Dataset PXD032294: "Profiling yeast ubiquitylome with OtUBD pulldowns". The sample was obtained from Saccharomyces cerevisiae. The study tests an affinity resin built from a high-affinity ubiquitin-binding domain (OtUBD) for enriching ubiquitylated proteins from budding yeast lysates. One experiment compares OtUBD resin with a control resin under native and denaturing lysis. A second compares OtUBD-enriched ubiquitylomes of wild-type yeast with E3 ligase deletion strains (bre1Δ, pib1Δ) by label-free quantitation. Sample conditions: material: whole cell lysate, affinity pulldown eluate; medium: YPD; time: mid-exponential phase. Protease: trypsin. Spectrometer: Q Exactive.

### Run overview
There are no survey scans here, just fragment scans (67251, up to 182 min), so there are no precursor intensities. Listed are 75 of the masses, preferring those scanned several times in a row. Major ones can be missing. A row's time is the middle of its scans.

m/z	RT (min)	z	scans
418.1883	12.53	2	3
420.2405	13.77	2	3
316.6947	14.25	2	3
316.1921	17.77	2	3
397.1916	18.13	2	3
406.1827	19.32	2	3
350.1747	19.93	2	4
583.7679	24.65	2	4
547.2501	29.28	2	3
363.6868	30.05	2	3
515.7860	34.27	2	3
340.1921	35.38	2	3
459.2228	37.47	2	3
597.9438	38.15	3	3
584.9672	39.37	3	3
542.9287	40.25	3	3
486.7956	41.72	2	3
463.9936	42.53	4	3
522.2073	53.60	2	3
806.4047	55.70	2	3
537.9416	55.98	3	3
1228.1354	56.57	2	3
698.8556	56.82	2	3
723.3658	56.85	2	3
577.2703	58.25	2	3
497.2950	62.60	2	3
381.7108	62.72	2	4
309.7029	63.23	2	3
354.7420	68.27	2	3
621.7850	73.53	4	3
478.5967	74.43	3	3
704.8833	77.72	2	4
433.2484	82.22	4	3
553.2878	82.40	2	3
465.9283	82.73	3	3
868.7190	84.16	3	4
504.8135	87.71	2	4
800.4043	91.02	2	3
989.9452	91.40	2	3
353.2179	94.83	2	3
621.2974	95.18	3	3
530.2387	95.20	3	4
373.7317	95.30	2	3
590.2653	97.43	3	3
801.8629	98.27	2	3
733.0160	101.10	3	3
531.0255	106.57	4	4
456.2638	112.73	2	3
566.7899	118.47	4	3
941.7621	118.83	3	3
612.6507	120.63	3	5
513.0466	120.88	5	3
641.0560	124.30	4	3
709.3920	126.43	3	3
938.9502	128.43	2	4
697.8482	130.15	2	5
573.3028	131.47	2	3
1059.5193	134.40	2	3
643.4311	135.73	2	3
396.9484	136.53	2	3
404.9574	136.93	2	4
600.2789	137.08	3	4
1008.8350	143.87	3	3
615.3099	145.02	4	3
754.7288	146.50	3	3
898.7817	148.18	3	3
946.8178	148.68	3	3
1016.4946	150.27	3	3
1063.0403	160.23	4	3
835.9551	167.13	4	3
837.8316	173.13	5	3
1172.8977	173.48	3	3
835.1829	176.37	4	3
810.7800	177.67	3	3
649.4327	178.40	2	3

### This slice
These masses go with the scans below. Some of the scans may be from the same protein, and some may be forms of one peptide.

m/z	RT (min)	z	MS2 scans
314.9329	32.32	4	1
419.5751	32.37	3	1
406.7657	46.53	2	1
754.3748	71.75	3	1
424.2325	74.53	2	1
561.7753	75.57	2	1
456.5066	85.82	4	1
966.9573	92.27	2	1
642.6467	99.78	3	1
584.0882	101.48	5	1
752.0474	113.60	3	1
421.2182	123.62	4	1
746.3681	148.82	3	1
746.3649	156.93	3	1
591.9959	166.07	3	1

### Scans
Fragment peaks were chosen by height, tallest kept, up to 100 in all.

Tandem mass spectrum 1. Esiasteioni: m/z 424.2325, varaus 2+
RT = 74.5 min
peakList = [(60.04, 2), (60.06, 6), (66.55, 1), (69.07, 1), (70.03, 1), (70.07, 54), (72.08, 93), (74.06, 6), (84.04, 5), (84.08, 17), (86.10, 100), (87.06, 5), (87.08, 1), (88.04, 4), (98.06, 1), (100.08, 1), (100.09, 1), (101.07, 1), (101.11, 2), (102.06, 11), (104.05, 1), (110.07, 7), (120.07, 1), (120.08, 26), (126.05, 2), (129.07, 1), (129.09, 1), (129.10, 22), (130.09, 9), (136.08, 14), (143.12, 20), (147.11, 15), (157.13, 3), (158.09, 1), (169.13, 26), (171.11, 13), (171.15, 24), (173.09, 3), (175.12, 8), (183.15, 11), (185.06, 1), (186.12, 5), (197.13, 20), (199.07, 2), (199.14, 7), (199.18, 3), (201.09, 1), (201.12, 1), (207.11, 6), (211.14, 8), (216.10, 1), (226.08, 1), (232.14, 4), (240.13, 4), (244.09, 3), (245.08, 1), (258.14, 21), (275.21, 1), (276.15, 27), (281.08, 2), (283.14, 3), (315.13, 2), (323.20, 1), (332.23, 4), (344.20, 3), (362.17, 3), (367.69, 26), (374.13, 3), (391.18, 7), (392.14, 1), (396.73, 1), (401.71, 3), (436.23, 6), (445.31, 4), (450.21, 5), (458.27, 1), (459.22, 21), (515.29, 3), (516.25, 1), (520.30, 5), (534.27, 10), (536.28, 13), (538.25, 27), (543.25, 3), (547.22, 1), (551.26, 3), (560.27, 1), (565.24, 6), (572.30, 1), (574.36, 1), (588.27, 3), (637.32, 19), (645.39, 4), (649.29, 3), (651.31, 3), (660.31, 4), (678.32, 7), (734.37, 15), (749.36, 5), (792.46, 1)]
Proposed peptides:
- LPVFDEK - 0.99
From: ERAD-associated E3 ubiquitin-protein ligase HRD1 (HRD1, Q08109)
Annotation: {"147.11": "y1", "276.15": "y2", "391.18": "y3", "538.25": "y4", "637.32": "y5", "734.37": "y6", "367.69": "y6^2", "211.14": "b2", "572.30": "b5", "129.10": "y1-H2O", "130.09": "y1-NH3", "258.14": "y2-H2O", "183.15": "a2", "169.13": "int(PV-CO)", "197.13": "int(PV)", "245.08": "int(DE)", "344.20": "int(PVF)", "362.17": "int(VFD)", "374.13": "int(FDE-H2O)", "392.14": "int(FDE)", "459.22": "int(PVFD)", "588.27": "int(PVFDE)", "70.07": "imm. P", "72.08": "imm. V", "84.04": "imm. E-H2O", "84.08": "imm. K-NH3", "86.10": "imm. L/I", "88.04": "imm. D", "101.11": "imm. K", "102.06": "imm. E", "120.08": "imm. F"}

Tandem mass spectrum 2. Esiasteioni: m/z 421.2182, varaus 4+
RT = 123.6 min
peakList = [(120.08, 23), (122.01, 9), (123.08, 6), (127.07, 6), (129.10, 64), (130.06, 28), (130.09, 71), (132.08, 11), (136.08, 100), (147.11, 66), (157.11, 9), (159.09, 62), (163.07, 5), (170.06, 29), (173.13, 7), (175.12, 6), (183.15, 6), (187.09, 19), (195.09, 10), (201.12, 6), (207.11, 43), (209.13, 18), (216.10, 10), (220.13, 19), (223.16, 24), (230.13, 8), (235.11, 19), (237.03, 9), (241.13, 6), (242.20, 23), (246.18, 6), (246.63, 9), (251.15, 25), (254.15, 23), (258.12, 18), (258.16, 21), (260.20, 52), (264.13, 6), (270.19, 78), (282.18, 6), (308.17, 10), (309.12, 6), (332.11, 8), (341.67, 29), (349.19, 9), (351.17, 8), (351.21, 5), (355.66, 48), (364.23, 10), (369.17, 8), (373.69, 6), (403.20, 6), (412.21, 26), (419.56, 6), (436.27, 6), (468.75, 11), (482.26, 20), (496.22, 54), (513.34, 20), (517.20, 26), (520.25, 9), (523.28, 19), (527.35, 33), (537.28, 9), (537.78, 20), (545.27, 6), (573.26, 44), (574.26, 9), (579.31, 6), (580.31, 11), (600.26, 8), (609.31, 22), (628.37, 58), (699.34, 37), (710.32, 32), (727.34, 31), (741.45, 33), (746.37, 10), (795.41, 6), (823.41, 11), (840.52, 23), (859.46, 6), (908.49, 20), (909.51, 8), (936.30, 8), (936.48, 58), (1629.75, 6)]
Proposed peptides:
- RLPC[+45.9877]GHILHLSC[+45.9877]LK - 0.99
From: ERAD-associated E3 ubiquitin-protein ligase HRD1 (HRD1, Q08109)
Annotation: {"147.11": "y1", "260.20": "y2", "496.22": "y4", "609.31": "y5", "746.37": "y6", "373.69": "y6^2", "859.46": "y7", "270.19": "b2", "573.26": "b5", "710.32": "b6", "355.66": "b6^2", "823.41": "b7", "412.21": "b7^2", "936.48": "b8", "468.75": "b8^2", "537.28": "b9^2", "129.10": "y1-H2O", "130.09": "y1-NH3", "175.12": "b3-H2O^2", "403.20": "b7-H2O^2", "242.20": "a2", "545.27": "a5", "795.41": "a7", "908.49": "a8", "308.17": "int(GHI)", "364.23": "int(HIL)"}

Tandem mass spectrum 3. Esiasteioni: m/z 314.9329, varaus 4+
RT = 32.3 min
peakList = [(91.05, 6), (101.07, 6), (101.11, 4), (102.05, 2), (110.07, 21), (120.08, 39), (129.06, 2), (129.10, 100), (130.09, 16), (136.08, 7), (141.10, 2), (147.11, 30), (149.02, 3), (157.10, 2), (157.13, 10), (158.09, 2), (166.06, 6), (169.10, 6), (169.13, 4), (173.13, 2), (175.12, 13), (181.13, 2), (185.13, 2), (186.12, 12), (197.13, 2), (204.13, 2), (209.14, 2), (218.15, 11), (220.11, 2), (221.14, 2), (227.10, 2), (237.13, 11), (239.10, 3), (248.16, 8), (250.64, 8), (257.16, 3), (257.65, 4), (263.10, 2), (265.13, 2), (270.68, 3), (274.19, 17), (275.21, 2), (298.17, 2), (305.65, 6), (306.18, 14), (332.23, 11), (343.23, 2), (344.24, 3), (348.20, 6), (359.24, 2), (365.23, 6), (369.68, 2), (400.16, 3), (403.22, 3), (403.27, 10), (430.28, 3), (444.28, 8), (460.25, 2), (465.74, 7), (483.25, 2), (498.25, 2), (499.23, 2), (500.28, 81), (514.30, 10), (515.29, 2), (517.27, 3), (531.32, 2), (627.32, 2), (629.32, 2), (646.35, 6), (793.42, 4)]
Proposed peptides:
- VKVHFDQAGKK - 0.99
From: Large ribosomal subunit protein eL13B (RPL13B, P40212) (or a close relative)
Annotation: {"147.11": "y1", "275.21": "y2", "332.23": "y3", "531.32": "y5", "646.35": "y6", "793.42": "y7", "465.74": "y8^2", "129.10": "y1-H2O", "130.09": "y1-NH3", "514.30": "y5-NH3", "257.65": "y5-NH3^2", "629.32": "y6-NH3", "257.16": "int(AGK)", "365.23": "int(KVH)", "400.16": "int(HFD)", "499.23": "int(VHFD)", "101.07": "imm. Q", "101.11": "imm. K", "110.07": "imm. H", "120.08": "imm. F"}

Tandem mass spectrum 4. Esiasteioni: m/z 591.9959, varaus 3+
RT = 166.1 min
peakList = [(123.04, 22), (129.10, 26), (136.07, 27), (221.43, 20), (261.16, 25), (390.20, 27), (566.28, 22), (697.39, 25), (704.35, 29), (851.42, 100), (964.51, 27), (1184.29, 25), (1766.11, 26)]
Proposed peptides:
- VNILEQILFSNLENK - 0.90
From: Cruciform cutting endonuclease 1, mitochondrial (CCE1, Q03702)
Annotation: {"261.16": "y2", "390.20": "y3", "704.35": "y6", "851.42": "y7", "964.51": "y8", "697.39": "b6", "129.10": "y1-H2O"}

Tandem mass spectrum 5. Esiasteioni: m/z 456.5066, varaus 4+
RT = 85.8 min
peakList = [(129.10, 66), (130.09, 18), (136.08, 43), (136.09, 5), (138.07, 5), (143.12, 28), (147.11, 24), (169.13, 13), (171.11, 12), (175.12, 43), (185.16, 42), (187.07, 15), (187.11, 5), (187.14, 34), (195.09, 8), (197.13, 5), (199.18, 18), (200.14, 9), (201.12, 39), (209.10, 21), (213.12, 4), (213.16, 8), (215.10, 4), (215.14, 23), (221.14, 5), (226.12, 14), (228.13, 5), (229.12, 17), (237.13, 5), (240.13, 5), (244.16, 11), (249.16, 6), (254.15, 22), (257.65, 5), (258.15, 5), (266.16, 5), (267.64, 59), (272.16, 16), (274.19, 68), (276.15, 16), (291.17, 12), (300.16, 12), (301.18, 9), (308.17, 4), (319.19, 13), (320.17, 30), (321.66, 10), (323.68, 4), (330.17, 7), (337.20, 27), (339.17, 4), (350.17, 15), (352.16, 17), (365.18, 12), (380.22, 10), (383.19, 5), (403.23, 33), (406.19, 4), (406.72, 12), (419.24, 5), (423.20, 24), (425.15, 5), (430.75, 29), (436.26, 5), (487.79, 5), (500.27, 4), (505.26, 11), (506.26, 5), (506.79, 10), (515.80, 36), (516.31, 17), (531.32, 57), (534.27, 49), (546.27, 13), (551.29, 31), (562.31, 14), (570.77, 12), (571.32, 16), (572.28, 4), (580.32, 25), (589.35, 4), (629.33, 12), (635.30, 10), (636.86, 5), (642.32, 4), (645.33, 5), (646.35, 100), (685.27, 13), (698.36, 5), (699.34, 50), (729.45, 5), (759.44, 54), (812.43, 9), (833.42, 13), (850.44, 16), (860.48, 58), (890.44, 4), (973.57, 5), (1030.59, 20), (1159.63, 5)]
Proposed peptides:
- KAHVDLEGLTLDKEVR - 0.99
From: Argininosuccinate synthase (ARG1, P22768)
Annotation: {"175.12": "y1", "274.19": "y2", "403.23": "y3", "531.32": "y4", "266.16": "y4^2", "646.35": "y5", "323.68": "y5^2", "759.44": "y6", "380.22": "y6^2", "860.48": "y7", "430.75": "y7^2", "973.57": "y8", "1030.59": "y9", "515.80": "y9^2", "1159.63": "y10", "580.32": "y10^2", "636.86": "y11^2", "200.14": "b2", "337.20": "b3", "436.26": "b4", "551.29": "b5", "276.15": "b5^2", "850.44": "b8", "257.65": "y4-NH3^2", "629.33": "y5-NH3", "506.79": "y9-H2O^2", "571.32": "y10-H2O^2", "319.19": "b3-H2O", "320.17": "b3-NH3", "419.24": "b4-NH3", "534.27": "b5-NH3", "267.64": "b5-NH3^2", "833.42": "b8-NH3", "143.12": "int(GL-CO)", "171.11": "int(GL)", "187.07": "int(EG)", "187.11": "int(VD-CO)", "187.14": "int(LT-CO)", "197.13": "int(LT-H2O)", "201.12": "int(DL-CO)", "209.10": "int(AH)", "215.10": "int(VD)", "215.14": "int(LT)", "229.12": "int(DL)", "237.13": "int(HV)", "240.13": "int(KE-H2O)", "254.15": "int(GLT-H2O)", "258.15": "int(KE)", "272.16": "int(GLT)", "300.16": "int(LEG)", "308.17": "int(AHV)", "330.17": "int(TLD)", "352.16": "int(HVD)", "423.20": "int(AHVD)"}

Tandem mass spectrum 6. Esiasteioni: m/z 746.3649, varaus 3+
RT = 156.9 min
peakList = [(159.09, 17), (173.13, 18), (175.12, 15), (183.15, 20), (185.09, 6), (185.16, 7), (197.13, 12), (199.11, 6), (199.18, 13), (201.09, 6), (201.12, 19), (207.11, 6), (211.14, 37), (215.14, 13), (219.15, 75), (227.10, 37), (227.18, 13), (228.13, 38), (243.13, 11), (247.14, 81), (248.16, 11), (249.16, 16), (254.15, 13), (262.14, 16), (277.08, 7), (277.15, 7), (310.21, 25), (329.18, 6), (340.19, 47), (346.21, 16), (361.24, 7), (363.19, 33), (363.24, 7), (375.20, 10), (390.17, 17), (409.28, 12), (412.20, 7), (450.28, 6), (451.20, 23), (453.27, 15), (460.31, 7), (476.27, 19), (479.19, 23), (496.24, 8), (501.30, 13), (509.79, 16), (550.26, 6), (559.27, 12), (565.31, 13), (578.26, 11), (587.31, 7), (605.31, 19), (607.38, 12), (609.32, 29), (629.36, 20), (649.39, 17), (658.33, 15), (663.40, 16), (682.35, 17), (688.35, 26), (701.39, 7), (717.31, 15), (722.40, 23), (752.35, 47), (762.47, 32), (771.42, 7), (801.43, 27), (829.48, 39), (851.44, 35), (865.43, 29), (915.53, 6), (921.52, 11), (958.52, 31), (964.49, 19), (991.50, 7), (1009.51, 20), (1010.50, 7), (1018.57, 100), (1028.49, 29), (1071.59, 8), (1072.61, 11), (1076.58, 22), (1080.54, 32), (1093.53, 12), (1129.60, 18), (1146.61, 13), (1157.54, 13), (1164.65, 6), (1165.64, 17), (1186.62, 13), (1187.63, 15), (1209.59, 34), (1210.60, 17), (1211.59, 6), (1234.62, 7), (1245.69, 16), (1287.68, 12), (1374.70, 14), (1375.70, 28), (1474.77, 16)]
Proposed peptides:
- ILNHMIETGAEYIM[+15.9949]ELTDK - 0.99
From: UTP--glucose-1-phosphate uridylyltransferase (UGP1, P32861)
Annotation: {"262.14": "y2", "363.19": "y3", "476.27": "y4", "605.31": "y5", "752.35": "y6", "865.43": "y7", "1028.49": "y8", "1157.54": "y9", "227.18": "b2", "609.32": "b5", "722.40": "b6", "851.44": "b7", "1009.51": "b9", "1080.54": "b10", "1209.59": "b11", "587.31": "y5-H2O", "688.35": "y6-CH4SO", "801.43": "y7-CH4SO", "964.49": "y8-CH4SO", "1010.50": "y8-H2O", "1093.53": "y9-CH4SO", "991.50": "b9-H2O", "199.18": "a2", "390.17": "int(IM[+15.9949]E)"}

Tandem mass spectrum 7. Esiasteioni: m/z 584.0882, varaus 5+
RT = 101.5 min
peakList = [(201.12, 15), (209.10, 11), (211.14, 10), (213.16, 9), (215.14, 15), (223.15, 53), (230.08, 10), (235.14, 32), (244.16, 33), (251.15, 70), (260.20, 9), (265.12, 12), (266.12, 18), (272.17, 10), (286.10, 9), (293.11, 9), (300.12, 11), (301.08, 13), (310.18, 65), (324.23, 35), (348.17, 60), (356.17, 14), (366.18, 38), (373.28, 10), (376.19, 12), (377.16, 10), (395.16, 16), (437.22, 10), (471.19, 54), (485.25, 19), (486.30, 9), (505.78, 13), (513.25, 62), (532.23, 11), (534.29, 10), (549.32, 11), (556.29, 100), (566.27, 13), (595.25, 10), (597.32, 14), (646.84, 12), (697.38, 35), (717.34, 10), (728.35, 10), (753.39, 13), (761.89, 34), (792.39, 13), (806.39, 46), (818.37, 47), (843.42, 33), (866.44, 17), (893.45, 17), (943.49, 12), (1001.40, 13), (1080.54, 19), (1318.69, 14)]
Proposed peptides:
- SKNDSPSDTSIVYETVIHDNDLNKPK - 0.90
From: Chromatin structure-remodeling complex subunit RSC7 (NPL6, P32832)
Annotation: {"244.16": "y2", "486.30": "y4", "1080.54": "y9", "597.32": "y10^2", "646.84": "y11^2", "697.38": "y12^2", "761.89": "y13^2", "843.42": "y14^2", "532.23": "b5", "235.14": "y4-NH3^2", "1001.40": "b10-H2O", "300.12": "int(DSP)", "366.18": "int(IHD)"}

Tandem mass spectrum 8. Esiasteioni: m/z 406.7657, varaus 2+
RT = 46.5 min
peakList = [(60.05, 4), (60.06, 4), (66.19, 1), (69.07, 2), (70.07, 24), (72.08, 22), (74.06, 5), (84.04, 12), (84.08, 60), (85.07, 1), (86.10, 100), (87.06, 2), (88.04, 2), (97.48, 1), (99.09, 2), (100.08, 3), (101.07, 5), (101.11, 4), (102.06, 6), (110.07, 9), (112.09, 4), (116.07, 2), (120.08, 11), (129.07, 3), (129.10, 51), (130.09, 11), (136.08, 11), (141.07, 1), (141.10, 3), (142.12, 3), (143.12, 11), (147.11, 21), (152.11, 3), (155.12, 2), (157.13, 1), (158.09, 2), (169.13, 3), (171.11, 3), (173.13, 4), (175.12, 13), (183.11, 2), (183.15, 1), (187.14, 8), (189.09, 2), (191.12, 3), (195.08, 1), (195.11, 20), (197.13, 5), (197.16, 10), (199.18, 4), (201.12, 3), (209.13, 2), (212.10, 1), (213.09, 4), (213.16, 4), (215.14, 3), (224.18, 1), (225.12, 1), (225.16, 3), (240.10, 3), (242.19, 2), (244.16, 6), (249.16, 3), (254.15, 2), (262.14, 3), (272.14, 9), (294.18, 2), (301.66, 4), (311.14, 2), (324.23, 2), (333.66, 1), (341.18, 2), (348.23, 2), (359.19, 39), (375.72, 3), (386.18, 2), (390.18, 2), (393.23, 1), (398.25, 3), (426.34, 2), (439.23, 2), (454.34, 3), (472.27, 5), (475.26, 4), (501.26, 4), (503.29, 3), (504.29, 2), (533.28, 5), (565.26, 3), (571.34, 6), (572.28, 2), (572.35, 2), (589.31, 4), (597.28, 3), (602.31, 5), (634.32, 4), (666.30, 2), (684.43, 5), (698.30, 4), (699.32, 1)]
Proposed peptides:
- KIVIPDK - 0.99
From: ERAD-associated E3 ubiquitin-protein ligase HRD1 (HRD1, Q08109)
Annotation: {"147.11": "y1", "262.14": "y2", "359.19": "y3", "472.27": "y4", "571.34": "y5", "684.43": "y6", "242.19": "b2", "454.34": "b4", "129.10": "y1-H2O", "130.09": "y1-NH3", "341.18": "y3-H2O", "224.18": "b2-H2O", "225.16": "b2-NH3", "324.23": "b3-NH3", "101.11": "a1", "426.34": "a4", "398.25": "p-NH3^2", "70.07": "imm. P", "72.08": "imm. V", "84.08": "imm. K-NH3", "86.10": "imm. L/I", "88.04": "imm. D"}

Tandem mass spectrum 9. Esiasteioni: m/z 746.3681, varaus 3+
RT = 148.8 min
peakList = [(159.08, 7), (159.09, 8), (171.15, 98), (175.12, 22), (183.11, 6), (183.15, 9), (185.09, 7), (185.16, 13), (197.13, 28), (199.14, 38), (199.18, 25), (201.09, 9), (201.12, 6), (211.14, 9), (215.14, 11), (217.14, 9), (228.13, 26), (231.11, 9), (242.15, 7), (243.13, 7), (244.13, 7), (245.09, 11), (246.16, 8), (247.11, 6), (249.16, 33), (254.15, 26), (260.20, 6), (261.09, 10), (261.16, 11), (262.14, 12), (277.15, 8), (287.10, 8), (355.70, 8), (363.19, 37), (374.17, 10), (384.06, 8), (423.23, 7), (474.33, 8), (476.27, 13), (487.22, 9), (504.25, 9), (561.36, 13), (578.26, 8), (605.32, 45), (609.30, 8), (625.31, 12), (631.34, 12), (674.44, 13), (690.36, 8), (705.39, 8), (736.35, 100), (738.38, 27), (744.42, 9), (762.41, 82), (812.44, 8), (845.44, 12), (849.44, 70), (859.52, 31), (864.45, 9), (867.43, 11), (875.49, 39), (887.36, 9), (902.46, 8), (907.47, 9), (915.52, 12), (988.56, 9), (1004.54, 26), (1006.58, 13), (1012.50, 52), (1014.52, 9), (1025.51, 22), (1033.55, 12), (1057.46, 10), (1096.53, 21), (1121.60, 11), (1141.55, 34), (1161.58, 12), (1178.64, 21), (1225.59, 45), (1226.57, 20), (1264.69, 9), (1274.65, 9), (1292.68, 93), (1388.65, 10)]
Same precursor as scan 6, but 8 min earlier. A modification may sit on another residue here, which would move the fragments between the two sites. Recurring here: scan 6's y2, y3, y4 and y5.
Proposed peptides:
- ILNHM[+15.9949]IETGAEYIMELTDK - 0.99
From: UTP--glucose-1-phosphate uridylyltransferase (UGP1, P32861)
Annotation: {"262.14": "y2", "363.19": "y3", "476.27": "y4", "605.32": "y5", "736.35": "y6", "849.44": "y7", "1012.50": "y8", "1141.55": "y9", "625.31": "b5", "738.38": "b6", "867.43": "b7", "1025.51": "b9", "1096.53": "b10", "1225.59": "b11", "1388.65": "b12", "244.13": "y2-H2O", "504.25": "b9-H2O^2", "199.18": "a2", "374.17": "int(IME)"}

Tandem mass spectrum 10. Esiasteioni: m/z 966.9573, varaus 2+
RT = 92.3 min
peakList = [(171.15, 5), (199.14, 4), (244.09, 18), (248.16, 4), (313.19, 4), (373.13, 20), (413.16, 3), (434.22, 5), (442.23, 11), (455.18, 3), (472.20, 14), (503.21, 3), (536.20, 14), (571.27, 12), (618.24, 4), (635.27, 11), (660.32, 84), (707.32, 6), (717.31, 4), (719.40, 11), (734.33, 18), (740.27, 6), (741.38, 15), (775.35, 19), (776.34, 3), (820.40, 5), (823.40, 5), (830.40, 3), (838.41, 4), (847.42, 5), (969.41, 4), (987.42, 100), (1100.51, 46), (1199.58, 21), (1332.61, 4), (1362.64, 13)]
Proposed peptides:
- VVNEEYVLPDDPEGETK - 0.99
From: Chromatin structure-remodeling complex subunit RSC7 (NPL6, P32832)
Annotation: {"248.16": "y2", "434.22": "y4", "660.32": "y6", "775.35": "y7", "987.42": "y9", "1100.51": "y10", "1199.58": "y11", "1362.64": "y12", "199.14": "b2", "313.19": "b3", "442.23": "b4", "571.27": "b5", "734.33": "b6", "969.41": "y9-H2O", "717.31": "b6-NH3", "171.15": "a2", "244.09": "int(NE)", "373.13": "int(NEE)", "413.16": "int(PEGE)", "472.20": "int(VNEE)", "536.20": "int(NEEY)"}

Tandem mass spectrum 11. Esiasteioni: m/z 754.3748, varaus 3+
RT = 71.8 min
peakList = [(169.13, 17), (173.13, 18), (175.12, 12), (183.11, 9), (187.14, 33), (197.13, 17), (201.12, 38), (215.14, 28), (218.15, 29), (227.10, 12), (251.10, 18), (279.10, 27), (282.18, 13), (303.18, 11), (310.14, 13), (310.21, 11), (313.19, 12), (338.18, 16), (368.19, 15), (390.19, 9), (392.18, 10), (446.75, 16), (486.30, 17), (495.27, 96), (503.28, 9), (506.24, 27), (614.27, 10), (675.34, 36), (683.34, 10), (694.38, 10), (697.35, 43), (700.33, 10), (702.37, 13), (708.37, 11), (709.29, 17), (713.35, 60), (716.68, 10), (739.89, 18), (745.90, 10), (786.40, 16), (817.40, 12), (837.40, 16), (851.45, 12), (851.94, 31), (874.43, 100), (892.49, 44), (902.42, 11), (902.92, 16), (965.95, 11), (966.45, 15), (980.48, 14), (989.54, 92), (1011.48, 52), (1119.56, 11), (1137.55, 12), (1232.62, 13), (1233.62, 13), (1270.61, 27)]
Proposed peptides:
- LTIENHEVNSLHGDGGEQIAK - 0.99
From: ERAD-associated E3 ubiquitin-protein ligase HRD1 (HRD1, Q08109)
Annotation: {"218.15": "y2", "702.37": "y7", "817.40": "y8", "874.43": "y9", "1011.48": "y10", "506.24": "y10^2", "902.92": "y17^2", "215.14": "b2", "708.37": "b6", "837.40": "b7", "1137.55": "b10", "965.95": "b18^2", "201.12": "y2-NH3", "197.13": "b2-H2O", "310.21": "b3-H2O", "1119.56": "b10-H2O", "1232.62": "b11-H2O", "1233.62": "b11-NH3", "187.14": "a2", "313.19": "int(QIA)", "338.18": "int(SLH)", "966.45": "b18^2 13C"}

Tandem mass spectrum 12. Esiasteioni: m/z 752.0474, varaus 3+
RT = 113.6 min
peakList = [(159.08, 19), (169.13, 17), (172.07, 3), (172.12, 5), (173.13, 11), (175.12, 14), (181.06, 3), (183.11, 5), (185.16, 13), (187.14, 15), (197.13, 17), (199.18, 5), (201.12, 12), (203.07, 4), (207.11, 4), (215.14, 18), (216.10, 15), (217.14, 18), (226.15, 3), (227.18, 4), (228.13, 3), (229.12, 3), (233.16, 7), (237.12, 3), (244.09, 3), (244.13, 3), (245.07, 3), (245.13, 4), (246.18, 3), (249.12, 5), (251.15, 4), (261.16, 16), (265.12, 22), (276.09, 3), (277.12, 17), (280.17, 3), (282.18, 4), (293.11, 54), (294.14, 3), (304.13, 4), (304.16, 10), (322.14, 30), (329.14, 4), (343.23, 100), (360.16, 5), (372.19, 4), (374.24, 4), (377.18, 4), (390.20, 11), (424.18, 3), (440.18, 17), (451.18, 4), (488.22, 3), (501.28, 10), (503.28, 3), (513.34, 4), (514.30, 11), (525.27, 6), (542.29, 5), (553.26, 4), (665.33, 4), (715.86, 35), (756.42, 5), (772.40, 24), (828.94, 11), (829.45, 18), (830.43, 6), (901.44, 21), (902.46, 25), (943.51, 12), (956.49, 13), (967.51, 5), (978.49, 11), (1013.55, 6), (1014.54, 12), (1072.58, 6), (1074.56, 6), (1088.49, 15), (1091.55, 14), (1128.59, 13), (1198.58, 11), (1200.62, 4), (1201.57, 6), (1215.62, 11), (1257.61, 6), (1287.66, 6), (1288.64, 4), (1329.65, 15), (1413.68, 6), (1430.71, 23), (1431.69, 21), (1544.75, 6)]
Proposed peptides:
- SAYEFLITNSDEKENGIPVK - 0.99
From: ERAD-associated E3 ubiquitin-protein ligase HRD1 (HRD1, Q08109)
Annotation: {"246.18": "y2", "343.23": "y3", "513.34": "y5", "756.42": "y7", "1013.55": "y9", "1128.59": "y10", "1215.62": "y11", "1329.65": "y12", "665.33": "y12^2", "1430.71": "y13", "715.86": "y13^2", "772.40": "y14^2", "828.94": "y15^2", "902.46": "y16^2", "159.08": "b2", "322.14": "b3", "451.18": "b4", "1198.58": "y11-NH3", "1413.68": "y13-NH3", "304.13": "b3-H2O", "294.14": "a3", "372.19": "int(EFL-H2O)", "374.24": "int(FLI)", "390.20": "int(EFL)", "440.18": "int(YEF)", "553.26": "int(YEFL)", "829.45": "y15^2 13C"}

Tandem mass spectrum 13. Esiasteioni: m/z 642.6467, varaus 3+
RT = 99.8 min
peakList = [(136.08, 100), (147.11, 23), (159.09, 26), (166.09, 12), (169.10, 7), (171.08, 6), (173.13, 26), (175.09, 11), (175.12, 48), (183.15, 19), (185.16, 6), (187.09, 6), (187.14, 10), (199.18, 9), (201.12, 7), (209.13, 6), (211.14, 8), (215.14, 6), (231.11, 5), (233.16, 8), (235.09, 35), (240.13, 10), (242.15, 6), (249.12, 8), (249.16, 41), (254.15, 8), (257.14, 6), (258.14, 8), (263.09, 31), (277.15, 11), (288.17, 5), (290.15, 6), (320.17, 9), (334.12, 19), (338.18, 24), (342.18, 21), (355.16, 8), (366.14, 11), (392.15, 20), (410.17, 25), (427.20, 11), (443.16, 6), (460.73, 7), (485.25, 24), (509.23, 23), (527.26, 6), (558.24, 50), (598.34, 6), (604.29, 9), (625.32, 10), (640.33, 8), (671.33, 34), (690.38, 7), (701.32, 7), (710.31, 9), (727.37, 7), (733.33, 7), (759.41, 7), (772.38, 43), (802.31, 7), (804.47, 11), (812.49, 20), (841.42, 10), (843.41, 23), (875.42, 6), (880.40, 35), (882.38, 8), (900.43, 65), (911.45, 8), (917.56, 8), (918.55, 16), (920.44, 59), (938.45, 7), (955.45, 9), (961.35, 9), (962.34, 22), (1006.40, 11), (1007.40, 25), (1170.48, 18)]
Proposed peptides:
- SIHFLENNAGATLMHDR - 0.99
From: Ubiquinone biosynthesis monooxygenase COQ6, mitochondrial (COQ6, P53318)
Annotation: {"175.12": "y1", "290.15": "y2", "427.20": "y3", "558.24": "y4", "671.33": "y5", "772.38": "y6", "843.41": "y7", "900.43": "y8", "201.12": "b2", "338.18": "b3", "485.25": "b4", "598.34": "b5", "727.37": "b6", "841.42": "b7", "955.45": "b8", "320.17": "b3-H2O", "173.13": "a2", "527.26": "int(HFLE)"}

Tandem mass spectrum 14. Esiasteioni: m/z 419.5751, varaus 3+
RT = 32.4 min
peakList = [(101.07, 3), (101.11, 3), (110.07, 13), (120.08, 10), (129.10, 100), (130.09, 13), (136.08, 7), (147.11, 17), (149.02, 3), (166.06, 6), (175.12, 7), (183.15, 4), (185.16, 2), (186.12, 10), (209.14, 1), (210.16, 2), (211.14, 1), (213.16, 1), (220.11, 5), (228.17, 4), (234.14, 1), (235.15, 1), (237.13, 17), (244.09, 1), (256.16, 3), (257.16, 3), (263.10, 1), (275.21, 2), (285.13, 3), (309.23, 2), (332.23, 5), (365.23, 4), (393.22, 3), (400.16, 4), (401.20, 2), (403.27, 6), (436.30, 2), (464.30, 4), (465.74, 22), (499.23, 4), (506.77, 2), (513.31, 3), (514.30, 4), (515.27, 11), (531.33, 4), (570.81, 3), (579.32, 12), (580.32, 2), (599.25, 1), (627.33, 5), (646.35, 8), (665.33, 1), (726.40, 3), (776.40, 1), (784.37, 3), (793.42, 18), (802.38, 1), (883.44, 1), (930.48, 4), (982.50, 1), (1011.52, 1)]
Same neutral mass as scan 3, at another charge and at about the same time. Recurring here: that scan's y1, y2, y3, y5, y6, y7 and y8^2.
Proposed peptides:
- VKVHFDQAGKK - 0.99
From: Large ribosomal subunit protein eL13B (RPL13B, P40212) (or a close relative)
Annotation: {"147.11": "y1", "275.21": "y2", "332.23": "y3", "403.27": "y4", "531.33": "y5", "646.35": "y6", "793.42": "y7", "930.48": "y8", "465.74": "y8^2", "515.27": "y9^2", "579.32": "y10^2", "228.17": "b2", "464.30": "b4", "982.50": "b9", "129.10": "y1-H2O", "130.09": "y1-NH3", "514.30": "y5-NH3", "776.40": "y7-NH3", "506.77": "y9-NH3^2", "570.81": "y10-NH3^2", "210.16": "b2-H2O", "211.14": "b2-NH3", "309.23": "b3-H2O", "436.30": "a4", "186.12": "int(GK)", "209.14": "int(VH-CO)", "237.13": "int(VH)", "244.09": "int(DQ)", "257.16": "int(AGK)", "263.10": "int(FD)", "285.13": "int(HF)", "365.23": "int(KVH)", "400.16": "int(HFD)", "499.23": "int(VHFD)", "101.07": "imm. Q", "101.11": "imm. K", "110.07": "imm. H", "120.08": "imm. F"}

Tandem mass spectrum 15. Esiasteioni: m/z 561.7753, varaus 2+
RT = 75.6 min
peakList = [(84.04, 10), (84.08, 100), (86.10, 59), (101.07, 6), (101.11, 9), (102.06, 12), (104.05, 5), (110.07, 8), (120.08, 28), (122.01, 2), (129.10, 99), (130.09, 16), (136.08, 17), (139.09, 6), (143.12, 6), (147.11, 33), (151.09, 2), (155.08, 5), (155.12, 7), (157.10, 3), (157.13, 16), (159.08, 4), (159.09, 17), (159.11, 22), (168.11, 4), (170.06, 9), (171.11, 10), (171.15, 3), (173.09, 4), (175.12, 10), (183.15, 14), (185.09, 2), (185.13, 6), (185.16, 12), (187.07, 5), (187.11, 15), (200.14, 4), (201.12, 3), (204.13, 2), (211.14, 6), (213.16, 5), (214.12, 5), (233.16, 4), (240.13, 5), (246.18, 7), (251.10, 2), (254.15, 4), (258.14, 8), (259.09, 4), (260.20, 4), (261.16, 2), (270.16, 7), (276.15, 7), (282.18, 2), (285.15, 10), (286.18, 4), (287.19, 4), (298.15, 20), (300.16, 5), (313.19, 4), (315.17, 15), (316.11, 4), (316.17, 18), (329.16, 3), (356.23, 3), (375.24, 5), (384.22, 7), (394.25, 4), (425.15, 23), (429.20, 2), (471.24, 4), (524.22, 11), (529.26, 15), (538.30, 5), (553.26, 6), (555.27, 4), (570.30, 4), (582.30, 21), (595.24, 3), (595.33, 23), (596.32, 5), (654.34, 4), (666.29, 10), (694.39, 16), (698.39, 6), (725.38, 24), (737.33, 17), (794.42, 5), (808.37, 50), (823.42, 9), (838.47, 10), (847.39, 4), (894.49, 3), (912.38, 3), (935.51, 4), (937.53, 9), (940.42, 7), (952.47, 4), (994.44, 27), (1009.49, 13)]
Proposed peptides:
- KWAAAAVC[+45.9877]EK - 0.99
From: Large ribosomal subunit protein eL14A (RPL14A, P36105)
Annotation: {"147.11": "y1", "276.15": "y2", "425.15": "y3", "524.22": "y4", "666.29": "y6", "737.33": "y7", "808.37": "y8", "994.44": "y9", "698.39": "b7", "847.39": "b8", "129.10": "y1-H2O", "130.09": "y1-NH3", "258.14": "y2-H2O", "298.15": "b2-NH3", "582.30": "b6-NH3", "101.11": "a1", "287.19": "a2", "553.26": "p-NH3^2", "214.12": "int(AAA)", "285.15": "int(AAAA)", "313.19": "int(AAAV)", "329.16": "int(WAA)", "84.04": "imm. E-H2O", "84.08": "imm. K-NH3", "102.06": "imm. E", "159.09": "imm. W"}
Probably co-isolated: LGEEVGYSIR/2 at m/z 561.79, with b2 171.11, y1 175.12, b3 300.16, y3 375.24, b4 429.20, y4 538.30, y6 694.39, y7 823.42, y8 952.47, y9 1009.49

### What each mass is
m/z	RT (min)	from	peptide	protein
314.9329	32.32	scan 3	VKVHFDQAGKK	RPL13B (or a close relative)
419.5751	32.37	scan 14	VKVHFDQAGKK	RPL13B (or a close relative)
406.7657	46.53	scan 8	KIVIPDK	HRD1
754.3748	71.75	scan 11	LTIENHEVNSLHGDGGEQIAK	HRD1
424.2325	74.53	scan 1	LPVFDEK	HRD1
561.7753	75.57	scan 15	KWAAAAVC[+45.9877]EK	RPL14A
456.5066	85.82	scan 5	KAHVDLEGLTLDKEVR	ARG1
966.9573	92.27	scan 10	VVNEEYVLPDDPEGETK	NPL6
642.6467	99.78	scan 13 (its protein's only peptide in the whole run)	SIHFLENNAGATLMHDR	COQ6 (rests on one peptide)
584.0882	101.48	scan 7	SKNDSPSDTSIVYETVIHDNDLNKPK	NPL6
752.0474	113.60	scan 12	SAYEFLITNSDEKENGIPVK	HRD1
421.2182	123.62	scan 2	RLPC[+45.9877]GHILHLSC[+45.9877]LK	HRD1
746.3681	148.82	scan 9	ILNHM[+15.9949]IETGAEYIMELTDK	UGP1
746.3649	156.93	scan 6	ILNHMIETGAEYIM[+15.9949]ELTDK	UGP1
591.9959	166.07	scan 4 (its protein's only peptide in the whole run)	VNILEQILFSNLENK	CCE1 (rests on one peptide)

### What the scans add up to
- Scans 1, 2, 8, 11 and 12: 5 peptides of ERAD-associated E3 ubiquitin-protein ligase HRD1 (HRD1, Q08109). These scans cover residues 374-387, 401-407 and 499-546 of its 551 residues.
- Scans 7 and 10: 2 peptides of Chromatin structure-remodeling complex subunit RSC7 (NPL6, P32832). These scans cover residues 120-136 and 374-399 of its 435 residues.